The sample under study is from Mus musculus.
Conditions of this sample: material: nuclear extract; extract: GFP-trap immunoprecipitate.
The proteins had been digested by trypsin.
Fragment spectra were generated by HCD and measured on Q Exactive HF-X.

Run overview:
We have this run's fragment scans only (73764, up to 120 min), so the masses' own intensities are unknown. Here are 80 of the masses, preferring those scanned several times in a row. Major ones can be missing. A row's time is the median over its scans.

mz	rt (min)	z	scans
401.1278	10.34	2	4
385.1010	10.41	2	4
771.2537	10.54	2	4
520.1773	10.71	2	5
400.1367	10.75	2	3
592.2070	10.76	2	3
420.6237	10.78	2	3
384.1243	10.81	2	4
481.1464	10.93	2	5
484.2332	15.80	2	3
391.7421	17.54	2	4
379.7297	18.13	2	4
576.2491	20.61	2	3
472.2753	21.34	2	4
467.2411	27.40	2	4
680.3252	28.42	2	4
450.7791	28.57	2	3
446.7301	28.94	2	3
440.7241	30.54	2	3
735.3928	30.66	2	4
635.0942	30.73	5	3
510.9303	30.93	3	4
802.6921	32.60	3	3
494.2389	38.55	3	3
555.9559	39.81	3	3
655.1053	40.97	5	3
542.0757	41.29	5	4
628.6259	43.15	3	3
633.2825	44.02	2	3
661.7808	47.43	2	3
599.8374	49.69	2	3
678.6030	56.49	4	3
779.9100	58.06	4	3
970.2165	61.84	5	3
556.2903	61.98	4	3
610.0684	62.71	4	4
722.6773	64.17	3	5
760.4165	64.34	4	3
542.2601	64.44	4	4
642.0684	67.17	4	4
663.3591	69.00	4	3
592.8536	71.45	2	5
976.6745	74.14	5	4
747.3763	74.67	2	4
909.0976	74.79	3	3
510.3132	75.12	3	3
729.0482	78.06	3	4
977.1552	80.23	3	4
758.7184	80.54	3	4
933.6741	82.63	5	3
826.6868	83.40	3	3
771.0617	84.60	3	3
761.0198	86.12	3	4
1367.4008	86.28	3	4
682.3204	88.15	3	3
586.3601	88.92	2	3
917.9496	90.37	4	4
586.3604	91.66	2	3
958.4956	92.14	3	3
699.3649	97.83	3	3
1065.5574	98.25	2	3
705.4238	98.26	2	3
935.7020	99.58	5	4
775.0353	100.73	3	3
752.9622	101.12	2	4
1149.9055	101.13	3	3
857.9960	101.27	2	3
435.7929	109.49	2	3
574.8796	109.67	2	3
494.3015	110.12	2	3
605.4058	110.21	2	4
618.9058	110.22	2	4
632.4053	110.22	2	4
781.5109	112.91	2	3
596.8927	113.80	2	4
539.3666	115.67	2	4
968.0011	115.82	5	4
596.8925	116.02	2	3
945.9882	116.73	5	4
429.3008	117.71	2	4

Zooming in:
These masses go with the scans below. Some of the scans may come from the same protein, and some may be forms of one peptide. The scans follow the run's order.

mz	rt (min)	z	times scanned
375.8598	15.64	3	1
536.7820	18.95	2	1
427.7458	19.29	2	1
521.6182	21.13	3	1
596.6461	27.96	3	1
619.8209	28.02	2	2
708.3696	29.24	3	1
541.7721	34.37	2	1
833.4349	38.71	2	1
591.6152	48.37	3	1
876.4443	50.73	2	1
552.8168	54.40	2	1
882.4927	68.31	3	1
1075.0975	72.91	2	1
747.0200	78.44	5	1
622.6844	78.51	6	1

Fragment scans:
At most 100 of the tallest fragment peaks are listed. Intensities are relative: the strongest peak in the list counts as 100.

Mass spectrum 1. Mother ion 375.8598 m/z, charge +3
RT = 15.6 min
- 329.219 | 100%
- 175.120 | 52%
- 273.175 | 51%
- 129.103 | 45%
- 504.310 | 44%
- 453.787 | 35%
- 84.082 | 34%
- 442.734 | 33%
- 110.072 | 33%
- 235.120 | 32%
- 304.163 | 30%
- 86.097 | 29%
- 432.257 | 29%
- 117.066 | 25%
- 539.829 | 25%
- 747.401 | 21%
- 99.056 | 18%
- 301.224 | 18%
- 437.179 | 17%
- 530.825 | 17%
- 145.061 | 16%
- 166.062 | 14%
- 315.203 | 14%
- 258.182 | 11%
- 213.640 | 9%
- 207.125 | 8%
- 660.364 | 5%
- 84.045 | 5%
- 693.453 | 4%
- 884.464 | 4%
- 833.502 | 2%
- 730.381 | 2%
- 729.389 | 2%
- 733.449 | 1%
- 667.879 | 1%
Putative IDs:
1) GSPHSDLKER, probability 0.99
Protein: Nuclear receptor corepressor 1 (Ncor1, Q60974)
Marked peaks: immonium E-H2O (84.045), immonium K-NH3 (84.082), immonium L/I (86.097), immonium H (110.072), a2 (117.066), b2 (145.061), y1 (175.120), PH-CO internal (207.125), PH internal (235.120), y4^2 (273.175), y2 (304.163), y3 (432.257), PHSD internal (437.179), y7^2 (442.734), y5 (660.364), y6-H2O (729.389), y6-NH3 (730.381), y6 (747.401), y7 (884.464)

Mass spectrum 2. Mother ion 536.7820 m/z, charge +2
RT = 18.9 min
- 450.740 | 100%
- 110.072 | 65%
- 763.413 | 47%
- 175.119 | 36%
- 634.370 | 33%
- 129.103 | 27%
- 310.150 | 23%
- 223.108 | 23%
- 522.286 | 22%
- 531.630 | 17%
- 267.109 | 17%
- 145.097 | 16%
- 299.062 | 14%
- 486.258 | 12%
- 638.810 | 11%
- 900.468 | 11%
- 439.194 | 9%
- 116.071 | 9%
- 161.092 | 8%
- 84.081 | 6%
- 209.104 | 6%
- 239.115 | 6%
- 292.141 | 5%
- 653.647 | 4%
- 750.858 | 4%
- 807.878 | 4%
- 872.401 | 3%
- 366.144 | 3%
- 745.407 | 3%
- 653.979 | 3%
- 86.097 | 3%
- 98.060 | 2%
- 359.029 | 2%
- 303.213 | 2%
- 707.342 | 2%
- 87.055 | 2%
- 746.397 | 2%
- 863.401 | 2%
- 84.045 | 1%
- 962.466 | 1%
Putative IDs:
1) TAHEMSLKR, probability 0.99
Protein: Nuclear receptor corepressor 1 (Ncor1, Q60974)
Marked peaks: immonium E-H2O (84.045), immonium K-NH3 (84.081), immonium L/I (86.097), immonium H (110.072), a2 (145.097), y1 (175.119), AH internal (209.104), HE-CO internal (239.115), HE internal (267.109), b3-H2O (292.141), y2 (303.213), b3 (310.150), b4 (439.194), y7^2 (450.740), y8^2 (486.258), y5 (634.370), y6-H2O (745.407), y6 (763.413), y7 (900.468)

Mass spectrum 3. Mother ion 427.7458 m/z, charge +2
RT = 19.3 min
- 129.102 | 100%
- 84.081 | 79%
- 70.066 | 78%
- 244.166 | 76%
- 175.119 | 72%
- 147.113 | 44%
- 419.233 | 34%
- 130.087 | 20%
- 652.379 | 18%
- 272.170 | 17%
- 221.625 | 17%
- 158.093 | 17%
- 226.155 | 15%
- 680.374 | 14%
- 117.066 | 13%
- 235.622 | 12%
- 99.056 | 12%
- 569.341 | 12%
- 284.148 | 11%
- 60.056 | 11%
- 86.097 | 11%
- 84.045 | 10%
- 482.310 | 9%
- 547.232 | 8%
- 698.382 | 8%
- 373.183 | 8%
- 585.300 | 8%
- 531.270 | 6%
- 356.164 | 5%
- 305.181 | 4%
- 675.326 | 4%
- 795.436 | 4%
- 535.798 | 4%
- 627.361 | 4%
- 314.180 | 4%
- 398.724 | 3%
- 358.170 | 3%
Putative IDs:
1) RESPPIR, probability 0.99
Protein: Nuclear receptor corepressor 1 (Ncor1, Q60974)
Marked peaks: immonium P (70.066), immonium E-H2O (84.045), immonium L/I (86.097), y1-NH3 (158.093), y1 (175.119), b4^2 (235.622), b5^2 (284.148), b3 (373.183), precursor-NH3^2 (419.233), y4 (482.310), y5 (569.341), a6 (652.379), b6 (680.374), y6 (698.382)

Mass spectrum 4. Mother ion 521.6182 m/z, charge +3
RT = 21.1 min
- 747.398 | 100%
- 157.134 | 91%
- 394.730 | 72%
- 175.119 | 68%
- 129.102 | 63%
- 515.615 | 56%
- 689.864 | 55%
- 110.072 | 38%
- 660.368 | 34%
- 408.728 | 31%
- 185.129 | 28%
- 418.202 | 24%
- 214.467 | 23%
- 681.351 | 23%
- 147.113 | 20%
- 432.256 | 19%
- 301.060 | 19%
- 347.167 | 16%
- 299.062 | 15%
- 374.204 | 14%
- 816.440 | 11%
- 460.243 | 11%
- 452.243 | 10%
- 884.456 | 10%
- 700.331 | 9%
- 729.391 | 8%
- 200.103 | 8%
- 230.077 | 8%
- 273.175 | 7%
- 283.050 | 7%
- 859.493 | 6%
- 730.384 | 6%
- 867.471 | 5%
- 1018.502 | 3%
Against scan 1, the neutral mass is about 437.28 Da heavier. The peaks in common include that scan's y1, y3, y4^2, y5, y6 and y7.
Putative IDs:
1) ALPRGSPHSDLKER, probability 0.99
Protein: Nuclear receptor corepressor 1 (Ncor1, Q60974)
Marked peaks: immonium H (110.072), a2 (157.134), y1 (175.119), b2 (185.129), y4^2 (273.175), y6^2 (374.204), b8^2 (408.728), y3 (432.256), b9^2 (452.243), y12^3 (460.243), precursor-H2O^3 (515.615), y5 (660.368), y12-NH3^2 (681.351), y12^2 (689.864), y6-H2O (729.391), y6 (747.398), b8 (816.440), y7 (884.456), b10 (1018.502)

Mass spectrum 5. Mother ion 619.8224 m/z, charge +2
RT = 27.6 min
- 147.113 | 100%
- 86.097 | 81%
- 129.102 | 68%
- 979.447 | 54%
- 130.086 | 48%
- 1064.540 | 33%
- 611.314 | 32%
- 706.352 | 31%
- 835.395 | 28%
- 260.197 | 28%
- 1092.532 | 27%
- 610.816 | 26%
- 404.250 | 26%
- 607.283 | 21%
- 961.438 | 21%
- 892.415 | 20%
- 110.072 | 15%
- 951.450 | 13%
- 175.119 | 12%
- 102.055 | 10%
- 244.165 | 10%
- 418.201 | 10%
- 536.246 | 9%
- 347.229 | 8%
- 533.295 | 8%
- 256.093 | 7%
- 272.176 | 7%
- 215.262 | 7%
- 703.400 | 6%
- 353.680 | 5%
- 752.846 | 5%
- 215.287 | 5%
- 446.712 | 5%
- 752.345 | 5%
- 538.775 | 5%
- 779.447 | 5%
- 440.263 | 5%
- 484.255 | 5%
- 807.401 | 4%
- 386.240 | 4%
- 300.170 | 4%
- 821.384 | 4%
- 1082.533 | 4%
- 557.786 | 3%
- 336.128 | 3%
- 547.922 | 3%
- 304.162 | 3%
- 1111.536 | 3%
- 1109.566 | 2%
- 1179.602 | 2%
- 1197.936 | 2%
Putative IDs:
1) RSYEAVEGSIK, probability 0.99
Protein: Nuclear receptor corepressor 1 (Ncor1, Q60974)
Marked peaks: immonium L/I (86.097), immonium E (102.055), y1-H2O (129.102), y1-NH3 (130.086), y1 (147.113), y2 (260.197), y3 (347.229), b6^2 (353.680), y4-H2O (386.240), y4 (404.250), b7^2 (418.201), b8^2 (446.712), y5 (533.295), b4 (536.246), b5 (607.283), precursor-H2O^2 (610.816), precursor-NH3^2 (611.314), y7 (703.400), b6 (706.352), a7 (807.401), b7 (835.395), b8 (892.415), a9 (951.450), b9-H2O (961.438), b9 (979.447), a10 (1064.540), y10 (1082.533), b10 (1092.532)

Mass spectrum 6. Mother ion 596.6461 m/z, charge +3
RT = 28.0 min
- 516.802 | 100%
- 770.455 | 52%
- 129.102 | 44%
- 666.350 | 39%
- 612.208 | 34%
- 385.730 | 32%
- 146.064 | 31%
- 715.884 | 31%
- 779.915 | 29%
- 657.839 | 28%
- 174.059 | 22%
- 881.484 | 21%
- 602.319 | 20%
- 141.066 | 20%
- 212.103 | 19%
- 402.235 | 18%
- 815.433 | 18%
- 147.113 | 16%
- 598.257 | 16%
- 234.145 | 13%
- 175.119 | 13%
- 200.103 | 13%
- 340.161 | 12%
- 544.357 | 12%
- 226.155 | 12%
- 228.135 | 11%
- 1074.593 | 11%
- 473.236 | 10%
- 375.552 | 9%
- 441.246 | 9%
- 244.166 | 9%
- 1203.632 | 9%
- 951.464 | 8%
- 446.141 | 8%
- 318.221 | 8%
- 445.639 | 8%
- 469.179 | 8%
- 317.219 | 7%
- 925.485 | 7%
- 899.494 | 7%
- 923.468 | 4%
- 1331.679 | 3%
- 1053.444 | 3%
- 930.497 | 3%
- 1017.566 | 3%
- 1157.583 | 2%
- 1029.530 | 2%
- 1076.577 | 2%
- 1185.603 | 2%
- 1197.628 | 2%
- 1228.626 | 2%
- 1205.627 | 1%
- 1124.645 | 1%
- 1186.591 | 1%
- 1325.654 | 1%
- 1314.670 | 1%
Putative IDs:
1) GTAGAVQEGSITRGTPASK, probability 0.99
Protein: Nuclear receptor corepressor 1 (Ncor1, Q60974)
Marked peaks: y1-H2O (129.102), b2-H2O (141.066), y1 (147.113), AGA internal (200.103), b3-H2O (212.103), GAV internal (228.135), y2 (234.145), b5-H2O (340.161), y4 (402.235), y12^2 (602.319), y13-NH3^2 (657.839), y13^2 (666.350), y14^2 (715.884), y16^2 (779.915), y17^2 (815.433), y10 (1017.566), y11 (1074.593), y12 (1203.632), b13 (1228.626), y13-NH3 (1314.670)

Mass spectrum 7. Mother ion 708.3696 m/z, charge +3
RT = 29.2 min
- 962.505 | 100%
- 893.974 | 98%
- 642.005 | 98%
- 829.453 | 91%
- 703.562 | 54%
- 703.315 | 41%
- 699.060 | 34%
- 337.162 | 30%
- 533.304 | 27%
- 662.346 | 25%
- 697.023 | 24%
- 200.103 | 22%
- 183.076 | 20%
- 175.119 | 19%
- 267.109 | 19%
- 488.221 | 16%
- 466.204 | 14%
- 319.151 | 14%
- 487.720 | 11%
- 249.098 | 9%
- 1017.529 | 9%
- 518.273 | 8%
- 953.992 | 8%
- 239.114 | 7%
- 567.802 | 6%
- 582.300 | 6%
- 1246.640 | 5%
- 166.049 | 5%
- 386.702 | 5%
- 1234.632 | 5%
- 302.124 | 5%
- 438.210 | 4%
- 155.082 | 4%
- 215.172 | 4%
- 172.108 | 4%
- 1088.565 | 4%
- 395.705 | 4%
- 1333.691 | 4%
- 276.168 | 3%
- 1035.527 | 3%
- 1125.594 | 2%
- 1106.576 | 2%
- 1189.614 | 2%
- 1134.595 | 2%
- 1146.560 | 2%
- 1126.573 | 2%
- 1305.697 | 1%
Putative IDs:
1) AQHEGVVRGTAGAVQEGSITR, probability 0.99
Protein: Nuclear receptor corepressor 1 (Ncor1, Q60974)
Marked peaks: a2 (172.108), y1 (175.119), b2-NH3 (183.076), b2 (200.103), HE-CO internal (239.114), HE-H2O internal (249.098), HE internal (267.109), y2 (276.168), b3-H2O (319.151), b3 (337.162), y7-H2O^2 (386.702), y7^2 (395.705), a4 (438.210), b4 (466.204), b10^2 (518.273), y5 (533.304), b12^2 (582.300), y19^3 (642.005), y6 (662.346), y17^2 (829.453), y18^2 (893.974), y19-NH3^2 (953.992), y19^2 (962.505), y10 (1017.529), b10 (1035.527), y11 (1088.565), b11 (1106.576), b12-NH3 (1146.560), y12 (1189.614), b13 (1234.632), y13 (1246.640), a14 (1305.697), b14 (1333.691)

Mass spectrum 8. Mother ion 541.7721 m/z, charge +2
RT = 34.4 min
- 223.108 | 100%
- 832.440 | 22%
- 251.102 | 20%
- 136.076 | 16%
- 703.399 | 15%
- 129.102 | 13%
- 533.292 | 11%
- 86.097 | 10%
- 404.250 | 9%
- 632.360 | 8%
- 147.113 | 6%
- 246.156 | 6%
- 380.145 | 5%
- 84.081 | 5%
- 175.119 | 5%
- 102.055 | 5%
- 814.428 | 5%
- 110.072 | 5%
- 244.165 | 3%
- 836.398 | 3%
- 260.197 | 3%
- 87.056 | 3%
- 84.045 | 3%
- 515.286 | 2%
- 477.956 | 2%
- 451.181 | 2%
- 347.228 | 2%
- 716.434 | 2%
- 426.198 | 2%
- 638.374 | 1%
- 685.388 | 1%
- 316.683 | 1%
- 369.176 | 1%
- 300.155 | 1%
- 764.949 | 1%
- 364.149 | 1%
Relative to scan 5, the neutral mass is about 156.10 Da lighter. Recurring here: that scan's y1, y2, y3, y4, y5 and y7. Moved by the same mass: scan 5's b4 to 380.145 (b3 here), b5 to 451.181 (b4 here).
Putative IDs:
1) SYEAVEGSIK, probability 0.99
Protein: Nuclear receptor corepressor 1 (Ncor1, Q60974)
Marked peaks: immonium E-H2O (84.045), immonium K-NH3 (84.081), immonium L/I (86.097), immonium E (102.055), y1-H2O (129.102), immonium Y (136.076), y1 (147.113), a2 (223.108), b2 (251.102), y2 (260.197), EAV internal (300.155), y6^2 (316.683), y3 (347.228), YEA internal (364.149), b3 (380.145), y4 (404.250), b4 (451.181), y5-H2O (515.286), y5 (533.292), y6 (632.360), y7-H2O (685.388), y7 (703.399), y8-H2O (814.428), y8 (832.440)

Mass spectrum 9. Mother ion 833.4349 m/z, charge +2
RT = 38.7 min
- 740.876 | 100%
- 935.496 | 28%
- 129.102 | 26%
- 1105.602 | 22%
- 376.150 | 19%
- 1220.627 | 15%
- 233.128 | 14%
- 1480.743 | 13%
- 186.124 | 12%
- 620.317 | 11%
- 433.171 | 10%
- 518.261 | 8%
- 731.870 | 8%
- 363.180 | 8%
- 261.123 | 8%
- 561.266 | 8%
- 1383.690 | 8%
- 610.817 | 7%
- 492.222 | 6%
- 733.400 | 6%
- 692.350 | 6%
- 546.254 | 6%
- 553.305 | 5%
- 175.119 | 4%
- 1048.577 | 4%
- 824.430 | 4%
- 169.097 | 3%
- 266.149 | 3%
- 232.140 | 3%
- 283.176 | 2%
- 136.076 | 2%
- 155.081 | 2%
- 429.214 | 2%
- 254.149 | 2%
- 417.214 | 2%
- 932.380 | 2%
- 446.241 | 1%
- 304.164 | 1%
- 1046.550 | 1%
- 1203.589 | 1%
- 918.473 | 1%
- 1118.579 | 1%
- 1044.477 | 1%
Putative IDs:
1) GKPYDGITTIKEMGR, probability 0.99
Protein: Nuclear receptor corepressor 1 (Ncor1, Q60974)
Marked peaks: immonium Y (136.076), b2-NH3 (169.097), y1 (175.119), b2 (186.124), y2 (232.140), PY-CO internal (233.128), PY internal (261.123), b3-NH3 (266.149), b3 (283.176), y3 (363.180), PYD internal (376.150), b4-NH3 (429.214), PYDG internal (433.171), b4 (446.241), y4 (492.222), PYDGI internal (546.254), y10^2 (553.305), b5 (561.266), y11^2 (610.817), y5 (620.317), y12^2 (692.350), y13-H2O^2 (731.870), y6 (733.400), y13^2 (740.876), precursor-H2O^2 (824.430), y8-NH3 (918.473), y8 (935.496), b10 (1046.550), y9 (1048.577), y10 (1105.602), y11 (1220.627), y12 (1383.690), y13 (1480.743)

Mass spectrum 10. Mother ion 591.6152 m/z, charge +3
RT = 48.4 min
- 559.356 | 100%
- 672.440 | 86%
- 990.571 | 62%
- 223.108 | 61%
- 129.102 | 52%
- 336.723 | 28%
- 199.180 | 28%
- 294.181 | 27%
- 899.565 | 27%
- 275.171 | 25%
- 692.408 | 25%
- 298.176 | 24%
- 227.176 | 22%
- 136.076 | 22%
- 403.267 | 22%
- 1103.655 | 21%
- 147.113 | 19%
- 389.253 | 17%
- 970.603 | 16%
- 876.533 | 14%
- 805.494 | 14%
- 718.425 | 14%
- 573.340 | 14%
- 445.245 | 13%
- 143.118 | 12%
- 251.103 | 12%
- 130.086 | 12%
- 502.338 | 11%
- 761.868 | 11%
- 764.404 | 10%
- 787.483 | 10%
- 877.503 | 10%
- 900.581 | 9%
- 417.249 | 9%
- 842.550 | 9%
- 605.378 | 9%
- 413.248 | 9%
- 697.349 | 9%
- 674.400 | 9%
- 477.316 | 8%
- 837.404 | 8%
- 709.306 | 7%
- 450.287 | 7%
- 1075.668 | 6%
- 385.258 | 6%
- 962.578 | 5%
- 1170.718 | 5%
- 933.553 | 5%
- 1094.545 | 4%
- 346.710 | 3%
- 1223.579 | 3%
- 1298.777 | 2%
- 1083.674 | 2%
Against scan 8, the neutral mass is about 690.29 Da heavier. Recurring here: scan 8's b2. Shifted by that mass: scan 8's y1 to 837.404 (y7 here), y4 to 1094.545 (y10 here), y5 to 1223.579 (y11 here).
Putative IDs:
1) SYEAVEGSIKQGMSMR, probability 0.90
Protein: Nuclear receptor corepressor 1 (Ncor1, Q60974)
Marked peaks: immonium Y (136.076), a2 (223.108), b2 (251.103), y13^2 (697.349), y6 (709.306), y14^2 (761.868), y7 (837.404), y10 (1094.545), y11 (1223.579)

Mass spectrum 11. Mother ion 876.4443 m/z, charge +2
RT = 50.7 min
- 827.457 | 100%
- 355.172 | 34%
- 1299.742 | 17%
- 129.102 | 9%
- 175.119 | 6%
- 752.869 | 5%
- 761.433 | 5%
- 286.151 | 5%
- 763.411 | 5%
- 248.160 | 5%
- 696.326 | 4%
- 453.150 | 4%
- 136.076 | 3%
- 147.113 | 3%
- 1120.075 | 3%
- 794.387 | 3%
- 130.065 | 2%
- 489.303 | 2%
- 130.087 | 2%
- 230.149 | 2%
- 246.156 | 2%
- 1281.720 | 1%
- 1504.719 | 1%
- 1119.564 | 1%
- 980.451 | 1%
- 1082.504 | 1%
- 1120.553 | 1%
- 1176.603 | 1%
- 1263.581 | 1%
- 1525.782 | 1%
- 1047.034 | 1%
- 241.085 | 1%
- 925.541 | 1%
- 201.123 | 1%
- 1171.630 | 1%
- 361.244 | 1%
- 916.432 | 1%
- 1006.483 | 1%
Putative IDs:
1) RES(+79.97)PPIRAFEGAITK, probability 0.99
Protein: Nuclear receptor corepressor 1 (Ncor1, Q60974)
Marked peaks: y1-H2O (129.102), y1-NH3 (130.087), y1 (147.113), y2-H2O (230.149), y2 (248.160), b2 (286.151), b3-H3PO4 (355.172), y3 (361.244), b3 (453.150), y5 (489.303), b12^2 (696.326), b13^2 (752.869), b14-H2O^2 (794.387), precursor-H3PO4^2 (827.457), b7 (916.432), b10 (1263.581), y12-H2O (1281.720), y12 (1299.742), b13 (1504.719)

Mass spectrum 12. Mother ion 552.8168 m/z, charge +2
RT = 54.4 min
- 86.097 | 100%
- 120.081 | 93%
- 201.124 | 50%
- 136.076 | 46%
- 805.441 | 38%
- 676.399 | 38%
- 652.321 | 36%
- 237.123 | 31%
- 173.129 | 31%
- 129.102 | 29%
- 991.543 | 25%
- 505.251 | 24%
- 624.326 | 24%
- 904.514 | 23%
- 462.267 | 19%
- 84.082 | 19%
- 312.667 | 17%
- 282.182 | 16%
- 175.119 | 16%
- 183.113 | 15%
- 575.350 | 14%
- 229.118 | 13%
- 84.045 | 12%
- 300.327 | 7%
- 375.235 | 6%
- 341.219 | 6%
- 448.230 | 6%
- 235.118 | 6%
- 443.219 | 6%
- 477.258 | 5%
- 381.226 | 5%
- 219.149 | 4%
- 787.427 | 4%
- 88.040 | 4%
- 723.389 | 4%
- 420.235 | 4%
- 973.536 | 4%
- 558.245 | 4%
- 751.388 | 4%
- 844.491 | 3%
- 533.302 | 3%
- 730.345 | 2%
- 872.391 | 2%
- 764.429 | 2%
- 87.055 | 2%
Putative IDs:
1) ISVETISSLR, probability 0.99
Protein: Nuclear receptor corepressor 1 (Ncor1, Q60974)
Marked peaks: immonium E-H2O (84.045), immonium L/I (86.097), a2 (173.129), y1 (175.119), b2-H2O (183.113), b2 (201.124), VE internal (229.118), b3-H2O (282.182), y3 (375.235), y4 (462.267), y5 (575.350), y6 (676.399), y7-H2O (787.427), y7 (805.441), y8 (904.514), y9-H2O (973.536), y9 (991.543)

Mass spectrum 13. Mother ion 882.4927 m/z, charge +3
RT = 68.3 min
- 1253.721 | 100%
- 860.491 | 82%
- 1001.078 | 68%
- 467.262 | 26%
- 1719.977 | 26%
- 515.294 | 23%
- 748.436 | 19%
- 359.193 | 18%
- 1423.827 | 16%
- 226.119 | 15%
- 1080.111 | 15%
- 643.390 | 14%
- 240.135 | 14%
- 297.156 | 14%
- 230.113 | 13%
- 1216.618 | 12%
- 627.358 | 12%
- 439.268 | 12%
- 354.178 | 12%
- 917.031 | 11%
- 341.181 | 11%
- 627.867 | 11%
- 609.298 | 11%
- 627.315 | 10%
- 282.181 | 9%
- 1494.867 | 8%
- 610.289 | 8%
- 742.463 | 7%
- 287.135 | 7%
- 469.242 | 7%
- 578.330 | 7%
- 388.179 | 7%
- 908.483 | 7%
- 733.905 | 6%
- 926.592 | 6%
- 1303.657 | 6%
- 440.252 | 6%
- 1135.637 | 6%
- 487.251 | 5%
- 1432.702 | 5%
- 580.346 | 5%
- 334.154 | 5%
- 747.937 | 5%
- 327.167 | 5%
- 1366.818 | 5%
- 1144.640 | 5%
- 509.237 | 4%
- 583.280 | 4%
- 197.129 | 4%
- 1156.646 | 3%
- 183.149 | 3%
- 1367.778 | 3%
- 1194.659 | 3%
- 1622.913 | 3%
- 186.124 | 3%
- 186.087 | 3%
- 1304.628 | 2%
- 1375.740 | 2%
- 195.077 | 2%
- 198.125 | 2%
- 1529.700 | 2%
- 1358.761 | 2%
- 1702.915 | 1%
Putative IDs:
1) GSITQGTPALPQAGIPTEALVKGPVSR, probability 0.99
Protein: Nuclear receptor corepressor 1 (Ncor1, Q60974)
Marked peaks: QG internal (186.087), KG internal (186.124), PV internal (197.129), PQ-CO internal (198.125), PQ internal (226.119), TQ internal (230.113), b3-H2O (240.135), PAL internal (282.181), TQG internal (287.135), PQA internal (297.156), GTPA internal (327.167), b4-H2O (341.181), PQAG internal (354.178), b4 (359.193), PQAGI internal (467.262), b5-H2O (469.242), b5 (487.251), y5 (515.294), PALPQA internal (578.330), b7-H2O (627.315), y12^2 (627.358), y6 (643.390), y7 (742.463), y15^2 (747.937), y17^2 (860.491), b10-H2O (908.483), y18^2 (917.031), y20^2 (1001.078), y22^2 (1080.111), y23-NH3^2 (1135.637), y24^2 (1194.659), y12 (1253.721), y13 (1366.818), y14 (1423.827), y15 (1494.867), y16 (1622.913), y17 (1719.977)

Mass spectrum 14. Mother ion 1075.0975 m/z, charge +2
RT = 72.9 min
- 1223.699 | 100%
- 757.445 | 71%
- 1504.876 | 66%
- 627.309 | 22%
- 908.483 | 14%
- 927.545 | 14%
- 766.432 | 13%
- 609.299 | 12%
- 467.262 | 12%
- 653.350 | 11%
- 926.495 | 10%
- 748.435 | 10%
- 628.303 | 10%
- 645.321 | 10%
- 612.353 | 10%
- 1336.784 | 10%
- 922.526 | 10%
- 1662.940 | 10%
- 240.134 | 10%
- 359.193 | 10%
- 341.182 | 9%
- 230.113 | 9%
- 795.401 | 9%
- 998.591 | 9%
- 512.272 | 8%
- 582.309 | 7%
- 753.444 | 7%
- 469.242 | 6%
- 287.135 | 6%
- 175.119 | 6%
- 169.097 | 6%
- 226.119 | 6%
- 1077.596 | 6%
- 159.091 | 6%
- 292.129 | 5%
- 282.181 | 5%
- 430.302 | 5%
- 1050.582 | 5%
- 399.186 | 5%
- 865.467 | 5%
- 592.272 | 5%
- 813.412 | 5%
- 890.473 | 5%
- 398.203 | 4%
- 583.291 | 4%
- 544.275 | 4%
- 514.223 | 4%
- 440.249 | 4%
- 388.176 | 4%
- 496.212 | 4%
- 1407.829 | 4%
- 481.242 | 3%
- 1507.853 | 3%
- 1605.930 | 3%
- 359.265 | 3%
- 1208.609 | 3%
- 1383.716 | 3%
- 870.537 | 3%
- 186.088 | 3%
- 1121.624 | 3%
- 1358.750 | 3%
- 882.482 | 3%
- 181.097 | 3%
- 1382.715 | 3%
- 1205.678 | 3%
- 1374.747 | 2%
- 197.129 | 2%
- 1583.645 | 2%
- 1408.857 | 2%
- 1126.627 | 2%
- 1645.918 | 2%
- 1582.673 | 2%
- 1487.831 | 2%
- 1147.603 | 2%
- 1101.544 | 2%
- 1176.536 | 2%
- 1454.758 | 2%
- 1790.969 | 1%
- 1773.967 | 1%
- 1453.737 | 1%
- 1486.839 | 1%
Relative to scan 13, this peptide measures about 496.28 Da lighter. Recurring here: scan 13's b4. Moved by the same mass: that scan's y12 to 757.445 (y7 here), y13 to 870.537 (y8 here), y14 to 927.545 (y9 here), y15 to 998.591 (y10 here), y17 to 1223.699 (y12 here).
Putative IDs:
1) GSITQGTPALPQAGIPTEALVK, probability 0.99
Protein: Nuclear receptor corepressor 1 (Ncor1, Q60974)
Marked peaks: PA internal (169.097), QG internal (186.088), PQ internal (226.119), TQ internal (230.113), b3-H2O (240.134), PAL internal (282.181), TQG internal (287.135), b4-H2O (341.182), b4 (359.193), y3 (359.265), PTEA internal (399.186), y4 (430.302), PQAGI internal (467.262), b5-H2O (469.242), PTEAL internal (512.272), b6 (544.275), y12^2 (612.353), b7-H2O (627.309), b7 (645.321), y7 (757.445), b9-H2O (795.401), b9 (813.412), y8 (870.537), b10-H2O (908.483), b10 (926.495), y9 (927.545), y10 (998.591), y12-H2O (1205.678), y12 (1223.699), y13 (1336.784), b15-H2O (1374.747), y14 (1407.829), y15-NH3 (1487.831), y15 (1504.876), y16 (1605.930), y17-NH3 (1645.918), y17 (1662.940), y18-NH3 (1773.967)

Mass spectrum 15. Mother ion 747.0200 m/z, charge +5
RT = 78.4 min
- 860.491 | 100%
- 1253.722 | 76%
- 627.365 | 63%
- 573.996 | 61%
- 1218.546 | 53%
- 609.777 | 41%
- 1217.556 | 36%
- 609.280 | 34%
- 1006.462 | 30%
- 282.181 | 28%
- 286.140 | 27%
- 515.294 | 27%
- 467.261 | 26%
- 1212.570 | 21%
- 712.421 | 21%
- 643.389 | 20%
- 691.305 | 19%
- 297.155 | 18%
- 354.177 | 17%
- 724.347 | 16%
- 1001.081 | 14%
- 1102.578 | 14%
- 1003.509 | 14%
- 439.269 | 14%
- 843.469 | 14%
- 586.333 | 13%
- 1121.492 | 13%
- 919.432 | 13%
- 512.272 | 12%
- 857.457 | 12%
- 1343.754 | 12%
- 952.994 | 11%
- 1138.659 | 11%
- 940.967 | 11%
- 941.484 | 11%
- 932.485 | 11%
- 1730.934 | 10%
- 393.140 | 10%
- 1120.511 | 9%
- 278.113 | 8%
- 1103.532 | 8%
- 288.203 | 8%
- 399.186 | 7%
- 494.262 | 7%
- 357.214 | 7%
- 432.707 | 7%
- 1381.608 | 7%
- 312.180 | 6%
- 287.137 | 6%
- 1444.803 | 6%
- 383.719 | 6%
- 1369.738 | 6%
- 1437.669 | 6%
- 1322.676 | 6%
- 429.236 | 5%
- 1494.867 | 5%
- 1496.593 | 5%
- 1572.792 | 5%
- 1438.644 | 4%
Relative to scan 13, the neutral mass is about 1085.61 Da heavier. The peaks in common include scan 13's y5, y6, y12, y12^2, y15, y17^2 and y20^2. Moved by the same mass: that scan's b4 to 1444.803 (b14 here).
Putative IDs:
1) ISVETISSLRGSITQGTPALPQAGIPTEALVKGPVSR, probability 0.90
Protein: Nuclear receptor corepressor 1 (Ncor1, Q60974)
Marked peaks: b3-H2O (282.181), TQG internal (287.137), PQA internal (297.155), PQAG internal (354.177), PTEA internal (399.186), b4 (429.236), PQAGI internal (467.261), b5-H2O (512.272), y5 (515.294), y17^3 (573.996), y12^2 (627.365), y6 (643.389), y14^2 (712.421), b17-NH3^2 (857.457), y17^2 (860.491), y20^2 (1001.081), y11-H2O (1138.659), y12 (1253.722), b13 (1343.754), b14 (1444.803), y15 (1494.867), b17 (1730.934)

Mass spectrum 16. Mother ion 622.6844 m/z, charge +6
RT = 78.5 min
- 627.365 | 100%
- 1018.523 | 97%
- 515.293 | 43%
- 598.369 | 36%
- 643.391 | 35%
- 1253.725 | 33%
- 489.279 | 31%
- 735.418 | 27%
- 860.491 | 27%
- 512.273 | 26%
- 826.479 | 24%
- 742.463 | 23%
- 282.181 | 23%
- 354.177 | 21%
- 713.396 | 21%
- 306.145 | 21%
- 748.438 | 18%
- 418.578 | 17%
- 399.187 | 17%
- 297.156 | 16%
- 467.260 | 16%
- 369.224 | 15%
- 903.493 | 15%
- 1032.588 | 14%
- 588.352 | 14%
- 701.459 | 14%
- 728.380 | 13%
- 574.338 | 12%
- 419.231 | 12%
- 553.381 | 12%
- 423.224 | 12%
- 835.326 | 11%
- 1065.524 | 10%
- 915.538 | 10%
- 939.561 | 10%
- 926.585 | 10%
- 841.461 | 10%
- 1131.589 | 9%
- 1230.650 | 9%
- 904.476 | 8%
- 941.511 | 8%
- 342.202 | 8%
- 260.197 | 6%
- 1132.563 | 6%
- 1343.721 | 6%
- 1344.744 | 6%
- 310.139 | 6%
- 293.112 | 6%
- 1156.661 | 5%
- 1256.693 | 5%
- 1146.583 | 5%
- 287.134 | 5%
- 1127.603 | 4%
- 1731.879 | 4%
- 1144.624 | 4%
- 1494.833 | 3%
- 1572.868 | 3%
The same neutral mass as scan 15, in a different charge state and at about the same time. The peaks in common include that scan's y5, y6, y12, y12^2 and y17^2.
Putative IDs:
1) ISVETISSLRGSITQGTPALPQAGIPTEALVKGPVSR, probability 0.90
Protein: Nuclear receptor corepressor 1 (Ncor1, Q60974)
Marked peaks: b3-H2O (282.181), TQG internal (287.134), PQA internal (297.156), PQAG internal (354.177), PTEA internal (399.187), y12^3 (418.578), PQAGI internal (467.260), b5-H2O (512.273), y5 (515.293), y12^2 (627.365), y6 (643.391), y7 (742.463), y17^2 (860.491), y9 (926.585), b19-NH3^2 (941.511), y34^3 (1144.624), y11 (1156.661), b12 (1230.650), y12 (1253.725), b15 (1572.868)

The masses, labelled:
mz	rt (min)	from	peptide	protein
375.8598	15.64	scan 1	GSPHSDLKER	Ncor1
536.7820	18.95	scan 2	TAHEMSLKR	Ncor1
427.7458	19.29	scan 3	RESPPIR	Ncor1
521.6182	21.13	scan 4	ALPRGSPHSDLKER	Ncor1
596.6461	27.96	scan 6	GTAGAVQEGSITRGTPASK	Ncor1
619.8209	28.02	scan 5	RSYEAVEGSIK	Ncor1
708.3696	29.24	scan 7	AQHEGVVRGTAGAVQEGSITR	Ncor1
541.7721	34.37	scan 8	SYEAVEGSIK	Ncor1
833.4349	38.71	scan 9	GKPYDGITTIKEMGR	Ncor1
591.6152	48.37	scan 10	SYEAVEGSIKQGMSMR	Ncor1
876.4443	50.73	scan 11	RES(+79.97)PPIRAFEGAITK	Ncor1
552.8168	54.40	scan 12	ISVETISSLR	Ncor1
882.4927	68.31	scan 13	GSITQGTPALPQAGIPTEALVKGPVSR	Ncor1
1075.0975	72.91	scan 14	GSITQGTPALPQAGIPTEALVK	Ncor1
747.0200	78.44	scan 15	ISVETISSLRGSITQGTPALPQAGIPTEALVKGPVSR	Ncor1
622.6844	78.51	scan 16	ISVETISSLRGSITQGTPALPQAGIPTEALVKGPVSR	Ncor1

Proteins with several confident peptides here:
- Scans 1, 2, 3, 4, 5, 6, 7, 8, 9, 10, 11, 12, 13, 14, 15 and 16: 15 peptides of Nuclear receptor corepressor 1 (Ncor1, Q60974). These scans cover residues 1137-1200, 1248-1272, 1287-1300 and 1331-1360 of its 2453 residues.